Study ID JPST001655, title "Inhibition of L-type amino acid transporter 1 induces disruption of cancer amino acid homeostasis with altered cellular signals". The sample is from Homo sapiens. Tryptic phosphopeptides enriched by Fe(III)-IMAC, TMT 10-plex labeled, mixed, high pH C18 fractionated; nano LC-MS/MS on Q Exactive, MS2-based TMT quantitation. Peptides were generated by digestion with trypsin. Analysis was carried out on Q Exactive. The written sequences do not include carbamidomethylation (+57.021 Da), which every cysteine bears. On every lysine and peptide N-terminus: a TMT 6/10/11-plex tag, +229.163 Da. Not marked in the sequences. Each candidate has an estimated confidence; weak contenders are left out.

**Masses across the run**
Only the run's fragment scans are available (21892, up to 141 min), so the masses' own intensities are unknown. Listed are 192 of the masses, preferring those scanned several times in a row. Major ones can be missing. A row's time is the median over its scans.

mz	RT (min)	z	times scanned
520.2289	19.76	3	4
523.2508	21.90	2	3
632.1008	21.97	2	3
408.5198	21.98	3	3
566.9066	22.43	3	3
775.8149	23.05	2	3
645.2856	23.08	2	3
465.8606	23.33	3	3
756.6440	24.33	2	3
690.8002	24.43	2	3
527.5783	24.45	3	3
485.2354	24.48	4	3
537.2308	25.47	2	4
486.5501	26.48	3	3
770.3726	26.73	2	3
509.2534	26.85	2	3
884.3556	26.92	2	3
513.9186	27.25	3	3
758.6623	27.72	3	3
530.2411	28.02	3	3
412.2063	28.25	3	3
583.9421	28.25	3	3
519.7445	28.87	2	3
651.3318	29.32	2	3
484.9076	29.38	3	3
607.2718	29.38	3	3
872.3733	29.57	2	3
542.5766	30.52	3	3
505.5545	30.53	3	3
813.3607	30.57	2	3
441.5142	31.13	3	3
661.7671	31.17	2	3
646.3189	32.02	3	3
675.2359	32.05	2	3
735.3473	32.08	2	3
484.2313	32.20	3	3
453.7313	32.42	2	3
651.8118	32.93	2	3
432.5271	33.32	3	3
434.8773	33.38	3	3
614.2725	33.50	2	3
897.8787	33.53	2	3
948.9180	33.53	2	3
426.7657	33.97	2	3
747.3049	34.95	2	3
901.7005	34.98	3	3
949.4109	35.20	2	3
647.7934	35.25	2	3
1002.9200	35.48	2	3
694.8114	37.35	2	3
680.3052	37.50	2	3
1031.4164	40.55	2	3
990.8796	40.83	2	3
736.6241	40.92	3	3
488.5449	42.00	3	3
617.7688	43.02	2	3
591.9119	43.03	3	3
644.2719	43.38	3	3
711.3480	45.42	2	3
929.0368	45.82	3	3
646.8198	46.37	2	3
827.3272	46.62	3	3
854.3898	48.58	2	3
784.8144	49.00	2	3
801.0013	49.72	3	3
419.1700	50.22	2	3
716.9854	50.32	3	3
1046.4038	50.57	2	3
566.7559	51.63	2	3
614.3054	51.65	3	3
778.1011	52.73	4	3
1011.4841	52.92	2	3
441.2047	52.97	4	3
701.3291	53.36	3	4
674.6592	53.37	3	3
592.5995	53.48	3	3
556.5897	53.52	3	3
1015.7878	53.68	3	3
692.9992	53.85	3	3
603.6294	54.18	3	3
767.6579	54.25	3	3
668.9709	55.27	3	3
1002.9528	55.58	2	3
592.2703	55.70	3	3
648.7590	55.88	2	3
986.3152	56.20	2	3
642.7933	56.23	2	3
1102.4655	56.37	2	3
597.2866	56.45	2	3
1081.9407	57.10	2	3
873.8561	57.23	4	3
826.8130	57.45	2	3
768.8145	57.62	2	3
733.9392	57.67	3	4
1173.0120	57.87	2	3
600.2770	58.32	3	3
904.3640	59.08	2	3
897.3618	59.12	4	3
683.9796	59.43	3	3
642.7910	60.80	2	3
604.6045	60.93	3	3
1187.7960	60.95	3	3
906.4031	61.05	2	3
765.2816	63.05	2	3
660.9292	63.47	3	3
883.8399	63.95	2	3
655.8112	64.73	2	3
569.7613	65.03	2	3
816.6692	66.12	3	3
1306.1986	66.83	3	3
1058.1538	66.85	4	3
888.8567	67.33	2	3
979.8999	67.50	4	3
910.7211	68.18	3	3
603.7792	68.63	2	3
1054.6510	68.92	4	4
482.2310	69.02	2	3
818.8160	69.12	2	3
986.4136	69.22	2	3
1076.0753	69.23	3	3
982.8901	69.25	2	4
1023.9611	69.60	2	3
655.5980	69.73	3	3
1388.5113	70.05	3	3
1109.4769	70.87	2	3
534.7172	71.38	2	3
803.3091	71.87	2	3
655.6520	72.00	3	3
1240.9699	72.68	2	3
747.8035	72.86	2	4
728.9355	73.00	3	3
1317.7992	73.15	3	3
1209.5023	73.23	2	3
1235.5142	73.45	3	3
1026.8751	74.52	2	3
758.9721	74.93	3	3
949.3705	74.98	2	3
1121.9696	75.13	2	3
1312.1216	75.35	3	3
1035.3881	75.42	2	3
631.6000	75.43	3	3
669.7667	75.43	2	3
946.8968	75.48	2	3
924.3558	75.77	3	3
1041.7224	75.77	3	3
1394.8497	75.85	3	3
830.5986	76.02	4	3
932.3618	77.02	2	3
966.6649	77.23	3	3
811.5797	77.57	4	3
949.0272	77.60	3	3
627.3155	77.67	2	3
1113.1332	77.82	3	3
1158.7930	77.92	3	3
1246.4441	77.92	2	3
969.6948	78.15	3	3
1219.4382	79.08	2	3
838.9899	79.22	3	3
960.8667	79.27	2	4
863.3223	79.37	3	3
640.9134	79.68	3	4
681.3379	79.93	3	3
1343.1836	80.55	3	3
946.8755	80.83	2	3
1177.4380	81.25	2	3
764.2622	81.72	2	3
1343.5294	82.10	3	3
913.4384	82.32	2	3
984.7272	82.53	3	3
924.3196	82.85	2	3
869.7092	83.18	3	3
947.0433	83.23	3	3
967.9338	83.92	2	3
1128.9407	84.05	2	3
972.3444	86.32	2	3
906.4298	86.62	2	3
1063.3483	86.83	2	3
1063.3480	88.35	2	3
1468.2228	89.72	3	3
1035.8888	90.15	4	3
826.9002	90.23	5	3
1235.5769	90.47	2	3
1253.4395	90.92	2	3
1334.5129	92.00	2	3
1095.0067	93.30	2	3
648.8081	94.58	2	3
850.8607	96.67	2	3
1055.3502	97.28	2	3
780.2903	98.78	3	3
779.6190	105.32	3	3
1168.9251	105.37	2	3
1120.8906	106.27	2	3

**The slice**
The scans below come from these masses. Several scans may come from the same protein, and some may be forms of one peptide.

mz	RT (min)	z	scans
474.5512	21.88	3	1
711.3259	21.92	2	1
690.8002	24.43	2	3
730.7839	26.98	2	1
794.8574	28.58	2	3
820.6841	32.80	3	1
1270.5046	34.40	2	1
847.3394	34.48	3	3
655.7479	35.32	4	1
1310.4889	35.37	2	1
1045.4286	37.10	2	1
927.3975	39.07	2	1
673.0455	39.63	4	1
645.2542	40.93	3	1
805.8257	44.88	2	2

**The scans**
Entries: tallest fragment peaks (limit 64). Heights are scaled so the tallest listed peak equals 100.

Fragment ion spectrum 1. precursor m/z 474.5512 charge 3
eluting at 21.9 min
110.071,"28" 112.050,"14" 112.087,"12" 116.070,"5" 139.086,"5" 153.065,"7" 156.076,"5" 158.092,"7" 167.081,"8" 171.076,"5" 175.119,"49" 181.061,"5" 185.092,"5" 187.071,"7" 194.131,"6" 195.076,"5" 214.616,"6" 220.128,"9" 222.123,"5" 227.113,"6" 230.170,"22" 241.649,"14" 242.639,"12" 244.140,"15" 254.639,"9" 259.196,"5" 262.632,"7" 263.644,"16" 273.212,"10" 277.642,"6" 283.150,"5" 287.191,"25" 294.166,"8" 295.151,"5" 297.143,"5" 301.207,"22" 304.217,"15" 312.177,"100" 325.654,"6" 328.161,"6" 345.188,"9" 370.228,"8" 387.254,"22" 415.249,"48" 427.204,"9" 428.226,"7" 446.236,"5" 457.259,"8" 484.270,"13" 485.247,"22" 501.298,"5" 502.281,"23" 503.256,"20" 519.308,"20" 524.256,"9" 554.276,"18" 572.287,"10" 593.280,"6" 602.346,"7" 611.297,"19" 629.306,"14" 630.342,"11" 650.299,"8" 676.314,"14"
Ions assigned: 110.07: imm(H), 112.09: imm(R-NH3), 158.09: y1-NH3, 175.12: y1, 230.17: intact tag, 259.20: a1, 262.63: y4^2, 287.19: b1, 294.17: y2-H2O, 295.15: y2-NH3, 297.14: y5-H3PO4^2, 312.18: y2, 387.25: a2, 415.25: b2, 427.20: y3, 484.27: b3-H2O, 502.28: b3, 524.26: y4, 593.28: y5-H3PO4, 602.35: a4, 630.34: b4
Sequence: GQSQTS(ph)PDHR (confidence 0.80); GQSQT(ph)SPDHR (confidence 0.15)
Same sequence; the site is what is uncertain.
From: Serine/arginine repetitive matrix protein 2 (SRRM2, Q9UQ35)

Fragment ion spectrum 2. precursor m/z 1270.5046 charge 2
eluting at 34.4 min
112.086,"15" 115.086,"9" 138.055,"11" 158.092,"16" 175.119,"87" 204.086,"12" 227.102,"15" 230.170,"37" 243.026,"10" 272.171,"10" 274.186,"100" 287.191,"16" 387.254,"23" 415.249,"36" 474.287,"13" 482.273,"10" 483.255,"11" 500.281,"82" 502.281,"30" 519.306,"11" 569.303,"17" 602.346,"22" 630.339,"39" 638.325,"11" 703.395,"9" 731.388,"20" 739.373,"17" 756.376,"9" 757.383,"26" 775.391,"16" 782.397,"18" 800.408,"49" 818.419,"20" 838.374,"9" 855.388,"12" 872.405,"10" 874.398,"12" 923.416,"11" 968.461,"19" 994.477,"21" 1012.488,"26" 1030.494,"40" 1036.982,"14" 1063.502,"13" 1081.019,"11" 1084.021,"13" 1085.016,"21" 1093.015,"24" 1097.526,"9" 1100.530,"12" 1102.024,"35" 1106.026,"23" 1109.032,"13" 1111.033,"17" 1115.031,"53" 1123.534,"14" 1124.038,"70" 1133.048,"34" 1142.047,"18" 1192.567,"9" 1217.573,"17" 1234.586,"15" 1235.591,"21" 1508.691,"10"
Ions assigned: 112.09: imm(R-NH3), 158.09: y1-NH3, 175.12: y1, 227.10: internal-PE, 230.17: intact tag, 274.19: y2, 287.19: b1, 387.25: a2, 415.25: b2, 474.29: a3, 482.27: y4-H2O, 483.26: y4-NH3, 500.28: y4, 502.28: b3, 569.30: y5-H3PO4, 602.35: a4, 630.34: b4, 703.40: a5, 731.39: b5, 800.41: b6-H2O, 818.42: b6, 1012.49: b8-H2O, 1030.49: b8, 1508.69: b12-NH3
Sequence: GQSQTSPDHRSDT(ph)S(ph)S(ph)PEVR (confidence 0.45); GQSQTSPDHRS(ph)DTS(ph)S(ph)PEVR (confidence 0.20); GQSQTS(ph)PDHRS(ph)DTSS(ph)PEVR (confidence 0.15); GQSQTSPDHRS(ph)DT(ph)SS(ph)PEVR (confidence 0.10)
Same sequence; the site is what is uncertain.
From: Serine/arginine repetitive matrix protein 2 (SRRM2, Q9UQ35)

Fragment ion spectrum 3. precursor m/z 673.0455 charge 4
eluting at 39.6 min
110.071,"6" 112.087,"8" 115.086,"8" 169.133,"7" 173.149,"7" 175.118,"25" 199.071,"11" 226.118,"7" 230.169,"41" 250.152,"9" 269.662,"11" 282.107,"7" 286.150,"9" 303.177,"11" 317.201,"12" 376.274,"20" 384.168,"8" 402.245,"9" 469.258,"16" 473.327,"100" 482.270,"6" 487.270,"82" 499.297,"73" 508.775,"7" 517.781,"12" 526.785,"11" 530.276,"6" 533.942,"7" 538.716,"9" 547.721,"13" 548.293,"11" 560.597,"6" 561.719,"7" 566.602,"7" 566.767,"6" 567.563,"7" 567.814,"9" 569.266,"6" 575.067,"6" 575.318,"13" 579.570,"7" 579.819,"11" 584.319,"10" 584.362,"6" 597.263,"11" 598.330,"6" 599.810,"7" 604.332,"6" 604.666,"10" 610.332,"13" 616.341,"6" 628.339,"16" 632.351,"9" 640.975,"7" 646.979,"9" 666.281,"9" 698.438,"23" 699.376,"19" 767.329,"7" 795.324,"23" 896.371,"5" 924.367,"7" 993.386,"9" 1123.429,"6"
Ions assigned: 112.09: imm(R-NH3), 230.17: intact tag, 317.20: b1, 376.27: y1, 473.33: y2, 487.27: b3-H3PO4, 566.77: b8-H3PO4^2, 584.32: b4-H3PO4, 584.36: y3-NH3, 698.44: y4
Sequence: SST(ph)PPRQS(ph)PSRS(ph)SS(ph)PQPK (confidence 0.15); SST(ph)PPRQS(ph)PS(ph)RSSS(ph)PQPK (confidence 0.15); SST(ph)PPRQS(ph)PSRSS(ph)S(ph)PQPK (confidence 0.10); SST(ph)PPRQSPSRS(ph)S(ph)S(ph)PQPK (confidence 0.05); something unlisted (confidence 0.55)
Same sequence; the site is what is uncertain.
From: Serine/arginine repetitive matrix protein 2 (SRRM2, Q9UQ35), if the peptide is right

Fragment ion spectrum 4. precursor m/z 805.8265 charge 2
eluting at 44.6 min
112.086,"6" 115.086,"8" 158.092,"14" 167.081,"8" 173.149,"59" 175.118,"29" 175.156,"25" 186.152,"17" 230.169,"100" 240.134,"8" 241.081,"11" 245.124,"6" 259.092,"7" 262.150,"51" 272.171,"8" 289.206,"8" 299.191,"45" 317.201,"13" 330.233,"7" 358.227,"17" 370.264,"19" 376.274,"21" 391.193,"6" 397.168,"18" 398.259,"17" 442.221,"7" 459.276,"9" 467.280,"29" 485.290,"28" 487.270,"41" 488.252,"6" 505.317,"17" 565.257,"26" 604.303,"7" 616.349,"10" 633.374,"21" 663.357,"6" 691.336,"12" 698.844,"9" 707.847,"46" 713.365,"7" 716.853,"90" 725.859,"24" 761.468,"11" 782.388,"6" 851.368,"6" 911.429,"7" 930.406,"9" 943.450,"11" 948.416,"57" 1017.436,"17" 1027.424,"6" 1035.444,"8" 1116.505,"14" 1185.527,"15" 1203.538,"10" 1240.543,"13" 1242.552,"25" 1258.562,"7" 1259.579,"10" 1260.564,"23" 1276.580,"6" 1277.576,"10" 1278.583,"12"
Ions assigned: 112.09: imm(R-NH3), 158.09: y1-NH3, 175.12: y1, 230.17: intact tag, 245.12: y2-NH3, 262.15: y2, 391.19: y3, 397.17: b1, 398.26: b2-H3PO4, 565.26: b3-H3PO4, 604.30: y5, 691.34: y6, 851.37: y7, 930.41: y8-H2O, 948.42: y8, 1017.44: y9-H3PO4, 1116.51: y10-H3PO4
Sequence: S(ph)VS(ph)PCSNVESR (confidence 0.99)
From: Serine/arginine repetitive matrix protein 2 (SRRM2, Q9UQ35)

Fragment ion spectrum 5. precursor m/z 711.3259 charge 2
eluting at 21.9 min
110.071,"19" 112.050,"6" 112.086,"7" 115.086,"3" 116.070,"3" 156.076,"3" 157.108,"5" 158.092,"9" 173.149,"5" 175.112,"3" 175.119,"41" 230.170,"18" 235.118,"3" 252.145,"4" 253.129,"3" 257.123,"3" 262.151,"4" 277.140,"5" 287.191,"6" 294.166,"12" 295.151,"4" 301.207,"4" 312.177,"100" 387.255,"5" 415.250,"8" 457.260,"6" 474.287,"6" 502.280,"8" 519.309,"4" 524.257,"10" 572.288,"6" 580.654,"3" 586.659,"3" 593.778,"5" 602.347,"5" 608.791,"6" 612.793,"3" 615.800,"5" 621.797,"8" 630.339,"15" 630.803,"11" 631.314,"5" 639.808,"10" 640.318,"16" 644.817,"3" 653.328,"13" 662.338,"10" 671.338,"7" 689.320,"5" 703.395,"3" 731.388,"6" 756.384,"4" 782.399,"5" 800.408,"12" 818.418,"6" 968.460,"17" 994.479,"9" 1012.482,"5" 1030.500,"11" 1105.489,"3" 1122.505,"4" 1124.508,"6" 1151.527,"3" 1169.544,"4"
Ions assigned: 110.07: imm(H), 112.09: imm(R-NH3), 157.11: y1-H2O, 158.09: y1-NH3, 175.12: y1, 230.17: intact tag, 287.19: b1, 294.17: y2-H2O, 295.15: y2-NH3, 312.18: y2, 387.26: a2, 415.25: b2, 474.29: a3, 502.28: b3, 524.26: y4, 602.35: a4, 630.34: b4, 662.34: p-H3PO4^2, 703.40: a5, 731.39: b5, 800.41: b6-H3PO4, 1012.48: b8-H3PO4
Sequence: GQSQTS(ph)PDHR (confidence 0.98)
From: Serine/arginine repetitive matrix protein 2 (SRRM2, Q9UQ35)

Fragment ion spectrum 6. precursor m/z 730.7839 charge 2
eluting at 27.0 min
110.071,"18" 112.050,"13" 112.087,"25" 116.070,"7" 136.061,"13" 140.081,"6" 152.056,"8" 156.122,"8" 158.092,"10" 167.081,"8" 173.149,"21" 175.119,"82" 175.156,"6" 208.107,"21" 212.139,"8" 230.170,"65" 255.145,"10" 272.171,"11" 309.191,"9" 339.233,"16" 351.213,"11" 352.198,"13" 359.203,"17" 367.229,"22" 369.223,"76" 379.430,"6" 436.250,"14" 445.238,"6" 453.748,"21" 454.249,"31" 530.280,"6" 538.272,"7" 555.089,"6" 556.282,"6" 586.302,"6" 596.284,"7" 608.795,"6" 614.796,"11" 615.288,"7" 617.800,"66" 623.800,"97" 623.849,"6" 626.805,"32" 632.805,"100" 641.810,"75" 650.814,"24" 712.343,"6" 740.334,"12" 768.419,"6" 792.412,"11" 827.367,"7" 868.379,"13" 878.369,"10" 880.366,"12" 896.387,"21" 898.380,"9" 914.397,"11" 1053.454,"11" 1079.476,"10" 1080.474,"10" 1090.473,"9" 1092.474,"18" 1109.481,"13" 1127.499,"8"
Ions assigned: 110.07: imm(H), 112.09: imm(R-NH3), 158.09: y1-NH3, 175.12: y1, 230.17: intact tag, 255.15: y2-NH3, 272.17: y2, 339.23: a1, 351.21: y3-H2O, 352.20: y3-NH3, 367.23: b1, 369.22: y3, 436.25: b2-H3PO4, 596.28: b3-H3PO4, 740.33: b5-H3PO4, 827.37: b6-H3PO4
Sequence: HS(ph)CSGSS(ph)PPR (confidence 0.75); HSCS(ph)GSS(ph)PPR (confidence 0.10); HSCSGS(ph)S(ph)PPR (confidence 0.10)
Same sequence; the site is what is uncertain.
From: Serine/arginine repetitive matrix protein 2 (SRRM2, Q9UQ35)

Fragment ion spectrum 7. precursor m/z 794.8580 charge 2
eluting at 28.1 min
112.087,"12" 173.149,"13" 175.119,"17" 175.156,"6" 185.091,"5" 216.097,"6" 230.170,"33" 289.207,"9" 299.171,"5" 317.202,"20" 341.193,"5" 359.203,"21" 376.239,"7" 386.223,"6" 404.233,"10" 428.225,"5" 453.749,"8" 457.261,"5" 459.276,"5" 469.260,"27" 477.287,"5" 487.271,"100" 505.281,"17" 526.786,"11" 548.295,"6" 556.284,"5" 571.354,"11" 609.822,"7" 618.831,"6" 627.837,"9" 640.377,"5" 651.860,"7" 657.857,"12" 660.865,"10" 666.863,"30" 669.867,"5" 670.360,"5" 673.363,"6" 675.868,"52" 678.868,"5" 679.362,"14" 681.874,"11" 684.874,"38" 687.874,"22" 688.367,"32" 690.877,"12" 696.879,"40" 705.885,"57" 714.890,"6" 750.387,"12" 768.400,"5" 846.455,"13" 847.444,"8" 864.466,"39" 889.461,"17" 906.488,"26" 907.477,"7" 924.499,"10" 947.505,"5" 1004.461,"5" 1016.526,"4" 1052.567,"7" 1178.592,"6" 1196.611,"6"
Ions assigned: 112.09: imm(R-NH3), 175.12: y1, 230.17: intact tag, 289.21: a1, 317.20: b1, 341.19: y3-H3PO4, 376.24: a2, 386.22: b2-H2O, 404.23: b2, 428.23: y4-H3PO4, 453.75: y8-H3PO4^2, 487.27: b3-H3PO4, 526.79: b8-H3PO4^2, 556.28: y5-H3PO4, 906.49: y8-H3PO4, 1004.46: y8, 1052.57: b8-H3PO4
Sequence: SST(ph)PPRQSPS(ph)R (confidence 0.95)
From: Serine/arginine repetitive matrix protein 2 (SRRM2, Q9UQ35)

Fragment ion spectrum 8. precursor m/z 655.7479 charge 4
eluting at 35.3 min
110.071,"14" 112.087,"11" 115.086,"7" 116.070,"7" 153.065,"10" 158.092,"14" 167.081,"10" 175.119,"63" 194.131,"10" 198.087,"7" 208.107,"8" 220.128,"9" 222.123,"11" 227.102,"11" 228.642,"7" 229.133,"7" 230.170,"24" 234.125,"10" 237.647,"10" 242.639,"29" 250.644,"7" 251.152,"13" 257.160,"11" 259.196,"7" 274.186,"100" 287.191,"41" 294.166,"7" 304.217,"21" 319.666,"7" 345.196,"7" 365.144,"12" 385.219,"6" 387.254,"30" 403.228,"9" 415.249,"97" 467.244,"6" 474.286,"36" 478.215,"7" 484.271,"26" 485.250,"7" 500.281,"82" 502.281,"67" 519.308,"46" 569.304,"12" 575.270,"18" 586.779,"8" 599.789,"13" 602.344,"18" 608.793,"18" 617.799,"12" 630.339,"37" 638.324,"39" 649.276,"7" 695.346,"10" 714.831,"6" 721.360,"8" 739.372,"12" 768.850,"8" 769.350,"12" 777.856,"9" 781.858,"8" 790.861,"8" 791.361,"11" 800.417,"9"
Ions assigned: 110.07: imm(H), 112.09: imm(R-NH3), 158.09: y1-NH3, 175.12: y1, 227.10: internal-PE, 230.17: intact tag, 250.64: y4^2, 257.16: y2-NH3, 259.20: a1, 274.19: y2, 287.19: b1, 294.17: internal-HR, 385.22: y3-H2O, 387.25: a2, 403.23: y3, 415.25: b2, 474.29: a3, 484.27: b3-H2O, 485.25: b3-NH3, 500.28: y4, 502.28: b3, 569.30: y5-H3PO4, 602.34: a4, 630.34: b4
Sequence: GQSQTS(ph)PDHRS(ph)DTS(ph)S(ph)PEVR (confidence 0.30); GQSQTS(ph)PDHRSDT(ph)S(ph)S(ph)PEVR (confidence 0.20); GQSQTS(ph)PDHRS(ph)DT(ph)SS(ph)PEVR (confidence 0.15); GQSQT(ph)SPDHRS(ph)DTS(ph)S(ph)PEVR (confidence 0.05); something unlisted (confidence 0.30)
Same sequence; the site is what is uncertain.
From: Serine/arginine repetitive matrix protein 2 (SRRM2, Q9UQ35), if the peptide is right

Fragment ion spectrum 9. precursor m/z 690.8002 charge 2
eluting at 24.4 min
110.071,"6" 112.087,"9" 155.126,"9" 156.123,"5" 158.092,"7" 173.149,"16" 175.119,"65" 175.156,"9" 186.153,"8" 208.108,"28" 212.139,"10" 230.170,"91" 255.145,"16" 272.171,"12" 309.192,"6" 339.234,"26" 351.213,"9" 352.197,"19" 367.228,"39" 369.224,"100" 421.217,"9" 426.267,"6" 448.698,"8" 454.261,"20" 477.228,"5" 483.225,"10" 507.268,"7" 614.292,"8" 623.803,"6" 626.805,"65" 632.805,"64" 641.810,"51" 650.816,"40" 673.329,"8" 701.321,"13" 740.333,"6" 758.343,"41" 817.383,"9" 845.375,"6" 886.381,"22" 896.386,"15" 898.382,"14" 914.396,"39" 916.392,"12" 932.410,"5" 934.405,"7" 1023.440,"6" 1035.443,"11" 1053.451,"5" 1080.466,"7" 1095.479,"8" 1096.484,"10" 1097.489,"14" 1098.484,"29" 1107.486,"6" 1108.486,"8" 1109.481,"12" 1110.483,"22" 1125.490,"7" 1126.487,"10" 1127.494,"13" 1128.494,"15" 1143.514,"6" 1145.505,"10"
Ions assigned: 110.07: imm(H), 112.09: imm(R-NH3), 158.09: y1-NH3, 175.12: y1, 230.17: intact tag, 255.15: y2-NH3, 272.17: y2, 339.23: a1, 351.21: y3-H2O, 352.20: y3-NH3, 367.23: b1, 369.22: y3, 426.27: a2, 454.26: b2, 614.29: b3, 641.81: p-H3PO4^2, 673.33: a4, 701.32: b4, 740.33: b5-H2O, 758.34: b5, 817.38: a6, 845.38: b6, 914.40: b7-H3PO4, 916.39: y9-H3PO4
Sequence: HSCSGSS(ph)PPR (confidence 0.99)
From: Serine/arginine repetitive matrix protein 2 (SRRM2, Q9UQ35)

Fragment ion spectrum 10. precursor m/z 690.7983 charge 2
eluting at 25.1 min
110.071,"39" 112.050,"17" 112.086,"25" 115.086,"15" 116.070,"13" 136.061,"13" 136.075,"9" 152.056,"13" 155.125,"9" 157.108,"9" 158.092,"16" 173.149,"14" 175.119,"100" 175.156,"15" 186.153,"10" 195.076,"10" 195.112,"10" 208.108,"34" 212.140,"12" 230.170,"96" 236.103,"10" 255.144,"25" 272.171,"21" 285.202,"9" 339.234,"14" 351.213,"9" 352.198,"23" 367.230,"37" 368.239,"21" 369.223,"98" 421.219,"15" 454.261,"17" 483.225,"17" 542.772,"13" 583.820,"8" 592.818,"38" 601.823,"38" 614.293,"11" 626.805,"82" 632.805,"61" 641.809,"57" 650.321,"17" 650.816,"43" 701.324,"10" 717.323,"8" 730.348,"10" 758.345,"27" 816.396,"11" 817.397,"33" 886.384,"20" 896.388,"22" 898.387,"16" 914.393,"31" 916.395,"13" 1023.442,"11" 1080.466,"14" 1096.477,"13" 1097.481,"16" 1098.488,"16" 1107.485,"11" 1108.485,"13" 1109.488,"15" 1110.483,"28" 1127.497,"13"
The same precursor as scan 9. Shared peaks include that scan's b1, b2, b3, b4, b5, y1, y2 and y3.
Ions assigned: 110.07: imm(H), 112.09: imm(R-NH3), 157.11: y1-H2O, 158.09: y1-NH3, 175.12: y1, 230.17: intact tag, 255.14: y2-NH3, 272.17: y2, 339.23: a1, 351.21: y3-H2O, 352.20: y3-NH3, 367.23: b1, 369.22: y3, 454.26: b2, 614.29: b3, 641.81: p-H3PO4^2, 701.32: b4, 730.35: a5, 758.35: b5, 914.39: b7-H3PO4, 916.40: y9-H3PO4
Sequence: HSCSGSS(ph)PPR (confidence 0.95)
From: Serine/arginine repetitive matrix protein 2 (SRRM2, Q9UQ35)

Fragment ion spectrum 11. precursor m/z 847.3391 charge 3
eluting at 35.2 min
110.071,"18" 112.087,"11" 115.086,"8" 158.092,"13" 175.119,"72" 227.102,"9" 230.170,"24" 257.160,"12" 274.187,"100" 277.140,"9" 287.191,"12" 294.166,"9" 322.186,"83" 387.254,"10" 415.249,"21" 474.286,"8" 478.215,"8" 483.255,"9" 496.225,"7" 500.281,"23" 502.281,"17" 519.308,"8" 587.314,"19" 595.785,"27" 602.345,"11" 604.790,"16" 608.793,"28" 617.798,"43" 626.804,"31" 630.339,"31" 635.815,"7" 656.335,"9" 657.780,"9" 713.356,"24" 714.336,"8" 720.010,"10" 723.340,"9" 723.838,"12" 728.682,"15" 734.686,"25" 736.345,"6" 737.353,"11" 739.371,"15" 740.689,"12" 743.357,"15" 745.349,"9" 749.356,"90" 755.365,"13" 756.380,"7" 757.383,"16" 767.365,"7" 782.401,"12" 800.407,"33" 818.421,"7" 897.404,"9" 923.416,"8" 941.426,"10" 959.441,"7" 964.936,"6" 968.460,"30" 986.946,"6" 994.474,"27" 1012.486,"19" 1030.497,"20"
Ions assigned: 110.07: imm(H), 112.09: imm(R-NH3), 158.09: y1-NH3, 175.12: y1, 230.17: intact tag, 257.16: y2-NH3, 274.19: y2, 287.19: b1, 387.25: a2, 415.25: b2, 474.29: a3, 483.26: y4-NH3, 500.28: y4, 502.28: b3, 587.31: y5, 602.35: a4, 630.34: b4, 656.34: y6-H3PO4, 757.38: y7-H3PO4, 800.41: b6-H3PO4, 1012.49: b8-H3PO4
Sequence: GQSQTS(ph)PDHRS(ph)DTS(ph)SPEVR (confidence 0.30); GQSQT(ph)S(ph)PDHRSDTS(ph)SPEVR (confidence 0.20); GQSQTSPDHRS(ph)DT(ph)S(ph)SPEVR (confidence 0.20); GQSQT(ph)SPDHRS(ph)DTS(ph)SPEVR (confidence 0.10); something unlisted (confidence 0.20)
Same sequence; the site is what is uncertain.
From: Serine/arginine repetitive matrix protein 2 (SRRM2, Q9UQ35)

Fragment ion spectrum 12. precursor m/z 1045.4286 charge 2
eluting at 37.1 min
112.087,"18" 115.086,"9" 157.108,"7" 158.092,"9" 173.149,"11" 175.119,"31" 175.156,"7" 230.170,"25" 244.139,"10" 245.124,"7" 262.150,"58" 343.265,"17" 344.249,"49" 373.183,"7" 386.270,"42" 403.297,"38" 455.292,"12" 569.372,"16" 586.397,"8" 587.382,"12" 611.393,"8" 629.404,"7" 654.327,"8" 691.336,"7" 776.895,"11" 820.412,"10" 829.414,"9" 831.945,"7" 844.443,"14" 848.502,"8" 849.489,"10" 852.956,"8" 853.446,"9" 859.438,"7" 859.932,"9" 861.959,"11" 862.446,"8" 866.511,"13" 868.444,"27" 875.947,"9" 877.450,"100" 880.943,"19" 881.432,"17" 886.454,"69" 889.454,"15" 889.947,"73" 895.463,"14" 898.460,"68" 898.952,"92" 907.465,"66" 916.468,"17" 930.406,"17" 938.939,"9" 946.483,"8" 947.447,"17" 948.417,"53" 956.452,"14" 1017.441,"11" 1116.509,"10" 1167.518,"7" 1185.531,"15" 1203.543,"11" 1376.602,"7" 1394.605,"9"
Relative to scan 4, the neutral mass is about 479.20 Da heavier. Recurring here: scan 4's y1, y2, y6 and y8.
Ions assigned: 112.09: imm(R-NH3), 157.11: y1-H2O, 158.09: y1-NH3, 175.12: y1, 230.17: intact tag, 244.14: y2-H2O, 245.12: y2-NH3, 262.15: y2, 373.18: y3-H2O, 386.27: b1, 455.29: b2-H3PO4, 611.39: b3-H3PO4, 691.34: y6, 930.41: y8-H2O, 948.42: y8, 1017.44: y9-H3PO4, 1116.51: y10-H3PO4
Sequence: RS(ph)RS(ph)VS(ph)PCSNVESR (confidence 0.80); something unlisted (confidence 0.20)
From: Serine/arginine repetitive matrix protein 2 (SRRM2, Q9UQ35), if the peptide is right

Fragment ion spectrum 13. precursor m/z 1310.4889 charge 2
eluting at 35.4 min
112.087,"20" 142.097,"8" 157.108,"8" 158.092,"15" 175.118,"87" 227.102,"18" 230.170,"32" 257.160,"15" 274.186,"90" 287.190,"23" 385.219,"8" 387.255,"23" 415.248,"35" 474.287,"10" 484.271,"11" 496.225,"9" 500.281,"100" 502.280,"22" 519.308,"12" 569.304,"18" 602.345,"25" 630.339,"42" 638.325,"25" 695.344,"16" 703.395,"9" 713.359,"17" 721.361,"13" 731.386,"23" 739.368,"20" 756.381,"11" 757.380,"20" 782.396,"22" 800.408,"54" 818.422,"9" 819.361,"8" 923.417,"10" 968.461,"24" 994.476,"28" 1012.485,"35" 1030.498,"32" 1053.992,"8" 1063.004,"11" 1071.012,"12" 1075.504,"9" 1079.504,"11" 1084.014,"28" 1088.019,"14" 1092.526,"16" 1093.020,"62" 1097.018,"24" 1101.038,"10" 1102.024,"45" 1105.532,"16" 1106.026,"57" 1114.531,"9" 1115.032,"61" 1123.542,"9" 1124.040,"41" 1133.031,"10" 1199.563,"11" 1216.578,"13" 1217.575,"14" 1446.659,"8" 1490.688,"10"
Compared with scan 5, this peptide measures about 1198.33 Da heavier. Recurring here: scan 5's b1, b2, b3, b4, b5 and y1.
Ions assigned: 112.09: imm(R-NH3), 157.11: y1-H2O, 158.09: y1-NH3, 175.12: y1, 227.10: internal-PE, 230.17: intact tag, 257.16: y2-NH3, 274.19: y2, 287.19: b1, 385.22: y3-H2O, 387.26: a2, 415.25: b2, 474.29: a3, 484.27: b3-H2O, 500.28: y4, 502.28: b3, 569.30: y5-H3PO4, 602.35: a4, 630.34: b4, 703.40: a5, 731.39: b5, 800.41: b6-H2O, 818.42: b6, 1012.49: b8-H2O, 1030.50: b8
Sequence: GQSQTSPDHRS(ph)DT(ph)S(ph)S(ph)PEVR (confidence 0.50); GQSQTS(ph)PDHRS(ph)DTS(ph)S(ph)PEVR (confidence 0.05); something unlisted (confidence 0.45)
Same sequence; the site is what is uncertain.
From: Serine/arginine repetitive matrix protein 2 (SRRM2, Q9UQ35), if the peptide is right

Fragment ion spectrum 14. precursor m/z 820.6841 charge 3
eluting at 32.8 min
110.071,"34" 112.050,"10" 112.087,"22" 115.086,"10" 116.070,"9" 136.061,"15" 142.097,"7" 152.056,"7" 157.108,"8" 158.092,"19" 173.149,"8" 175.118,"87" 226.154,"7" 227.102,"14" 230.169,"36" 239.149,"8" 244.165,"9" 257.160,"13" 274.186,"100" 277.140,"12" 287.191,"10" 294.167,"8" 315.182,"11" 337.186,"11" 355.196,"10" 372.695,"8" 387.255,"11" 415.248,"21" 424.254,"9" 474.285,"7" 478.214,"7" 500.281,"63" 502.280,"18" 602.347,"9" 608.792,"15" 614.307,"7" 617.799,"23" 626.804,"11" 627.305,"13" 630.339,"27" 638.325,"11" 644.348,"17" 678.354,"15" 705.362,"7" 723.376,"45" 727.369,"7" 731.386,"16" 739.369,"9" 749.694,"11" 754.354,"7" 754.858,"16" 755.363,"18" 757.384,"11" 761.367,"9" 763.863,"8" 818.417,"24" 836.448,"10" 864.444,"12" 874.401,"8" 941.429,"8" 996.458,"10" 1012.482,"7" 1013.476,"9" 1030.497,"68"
Against scan 5, this peptide measures about 1038.39 Da heavier. Shared peaks include that scan's b1, b2, b3, b4, b5 and y1.
Ions assigned: 110.07: imm(H), 112.09: imm(R-NH3), 157.11: y1-H2O, 158.09: y1-NH3, 175.12: y1, 227.10: internal-PE, 230.17: intact tag, 257.16: y2-NH3, 274.19: y2, 287.19: b1, 294.17: internal-HR, 387.26: a2, 415.25: b2, 474.29: a3, 500.28: y4, 502.28: b3, 602.35: a4, 630.34: b4, 731.39: b5, 754.35: b12-H3PO4^2, 757.38: y7-H3PO4, 818.42: b6, 1012.48: b8-H2O, 1013.48: b8-NH3, 1030.50: b8
Sequence: GQSQTSPDHRS(ph)DTSS(ph)PEVR (confidence 0.80); GQSQTSPDHRS(ph)DTS(ph)SPEVR (confidence 0.10); GQSQTSPDHRS(ph)DT(ph)SSPEVR (confidence 0.05)
Same sequence; the site is what is uncertain.
From: Serine/arginine repetitive matrix protein 2 (SRRM2, Q9UQ35)

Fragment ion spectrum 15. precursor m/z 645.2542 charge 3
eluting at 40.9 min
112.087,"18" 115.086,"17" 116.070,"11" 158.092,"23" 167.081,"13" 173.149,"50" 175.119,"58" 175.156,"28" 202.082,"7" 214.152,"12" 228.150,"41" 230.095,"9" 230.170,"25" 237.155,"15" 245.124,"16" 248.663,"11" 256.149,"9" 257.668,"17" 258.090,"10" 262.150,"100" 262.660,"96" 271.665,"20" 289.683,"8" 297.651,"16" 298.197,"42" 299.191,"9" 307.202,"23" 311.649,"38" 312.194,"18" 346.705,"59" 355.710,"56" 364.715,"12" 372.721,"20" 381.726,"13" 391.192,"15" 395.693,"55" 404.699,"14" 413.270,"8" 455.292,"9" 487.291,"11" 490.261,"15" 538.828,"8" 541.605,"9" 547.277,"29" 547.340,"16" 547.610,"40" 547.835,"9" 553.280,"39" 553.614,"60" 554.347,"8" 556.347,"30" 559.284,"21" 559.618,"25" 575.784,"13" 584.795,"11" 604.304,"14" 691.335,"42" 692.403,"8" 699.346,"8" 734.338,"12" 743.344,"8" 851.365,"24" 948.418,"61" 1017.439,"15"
Relative to scan 4, this peptide measures about 323.10 Da heavier. Shared peaks include that scan's y1, y2, y3, y5, y6, y7 and y8.
Ions assigned: 112.09: imm(R-NH3), 158.09: y1-NH3, 175.12: y1, 228.15: b2-H3PO4^2, 230.17: intact tag, 245.12: y2-NH3, 262.15: y2, 311.65: b3-H3PO4^2, 391.19: y3, 455.29: b2-H3PO4, 490.26: y4, 604.30: y5, 691.34: y6, 851.37: y7, 948.42: y8, 1017.44: y9-H3PO4
Sequence: S(ph)RS(ph)VS(ph)PCSNVESR (confidence 0.99)
From: Serine/arginine repetitive matrix protein 2 (SRRM2, Q9UQ35)

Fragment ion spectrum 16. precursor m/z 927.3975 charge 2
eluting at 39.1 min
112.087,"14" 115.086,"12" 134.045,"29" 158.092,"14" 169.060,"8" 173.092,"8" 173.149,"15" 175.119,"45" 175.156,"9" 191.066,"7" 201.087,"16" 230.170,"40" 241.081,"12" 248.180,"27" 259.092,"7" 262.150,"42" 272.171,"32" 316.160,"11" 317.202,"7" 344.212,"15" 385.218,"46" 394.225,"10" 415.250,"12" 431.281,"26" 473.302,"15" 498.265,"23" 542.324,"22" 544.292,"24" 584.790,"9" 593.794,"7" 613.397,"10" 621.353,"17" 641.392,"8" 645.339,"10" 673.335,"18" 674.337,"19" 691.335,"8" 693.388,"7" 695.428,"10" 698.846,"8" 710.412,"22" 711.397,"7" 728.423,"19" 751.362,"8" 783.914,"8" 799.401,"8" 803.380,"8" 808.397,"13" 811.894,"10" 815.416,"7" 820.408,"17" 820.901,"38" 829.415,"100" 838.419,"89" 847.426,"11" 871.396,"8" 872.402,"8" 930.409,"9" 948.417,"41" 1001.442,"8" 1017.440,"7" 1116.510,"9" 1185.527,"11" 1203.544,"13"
Compared with scan 15, this peptide measures about 79.96 Da lighter. Recurring here: that scan's y1, y2, y6 and y8.
Ions assigned: 112.09: imm(R-NH3), 158.09: y1-NH3, 175.12: y1, 230.17: intact tag, 262.15: y2, 317.20: b1, 473.30: b2, 542.32: b3-H3PO4, 641.39: b4-H3PO4, 691.34: y6, 808.40: b5-H3PO4, 930.41: y8-H2O, 948.42: y8, 1017.44: y9-H3PO4, 1116.51: y10-H3PO4
Sequence: SRS(ph)VS(ph)PCSNVESR (confidence 0.85); S(ph)RSVS(ph)PCSNVESR (confidence 0.10)
Same sequence; the site is what is uncertain.
From: Serine/arginine repetitive matrix protein 2 (SRRM2, Q9UQ35)

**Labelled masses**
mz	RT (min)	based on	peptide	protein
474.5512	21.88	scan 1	GQSQTS(ph)PDHR (site uncertain)	SRRM2
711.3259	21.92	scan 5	GQSQTS(ph)PDHR	SRRM2
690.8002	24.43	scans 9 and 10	HSCSGSS(ph)PPR	SRRM2
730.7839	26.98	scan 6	HS(ph)CSGSS(ph)PPR (site uncertain)	SRRM2
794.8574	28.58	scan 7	SST(ph)PPRQSPS(ph)R	SRRM2
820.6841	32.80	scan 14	GQSQTSPDHRS(ph)DTSS(ph)PEVR (site uncertain)	SRRM2
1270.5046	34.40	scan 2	GQSQTSPDHRSDT(ph)S(ph)S(ph)PEVR (site uncertain)	SRRM2
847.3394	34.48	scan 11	GQSQTS(ph)PDHRS(ph)DTS(ph)SPEVR (site uncertain)	SRRM2
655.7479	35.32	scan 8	GQSQTS(ph)PDHRS(ph)DTS(ph)S(ph)PEVR (only a guess)	SRRM2, if the peptide is right
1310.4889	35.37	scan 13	GQSQTSPDHRS(ph)DT(ph)S(ph)S(ph)PEVR (uncertain)	SRRM2, if the peptide is right
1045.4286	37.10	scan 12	RS(ph)RS(ph)VS(ph)PCSNVESR (uncertain)	SRRM2, if the peptide is right
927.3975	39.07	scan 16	SRS(ph)VS(ph)PCSNVESR (site uncertain)	SRRM2
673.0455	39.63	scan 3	SST(ph)PPRQS(ph)PSRS(ph)SS(ph)PQPK (only a guess)	SRRM2, if the peptide is right
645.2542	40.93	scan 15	S(ph)RS(ph)VS(ph)PCSNVESR	SRRM2
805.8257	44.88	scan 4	S(ph)VS(ph)PCSNVESR	SRRM2

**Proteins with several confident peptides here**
- Scans 1, 2, 4, 5, 6, 7, 9, 10, 11, 14, 15 and 16: 6 peptides of Serine/arginine repetitive matrix protein 2 (SRRM2, Q9UQ35). These scans cover residues 889-898, 901-911, 950-962 and 1059-1077 of its 2752 residues. Scans 3, 8, 12 and 13 may belong here too.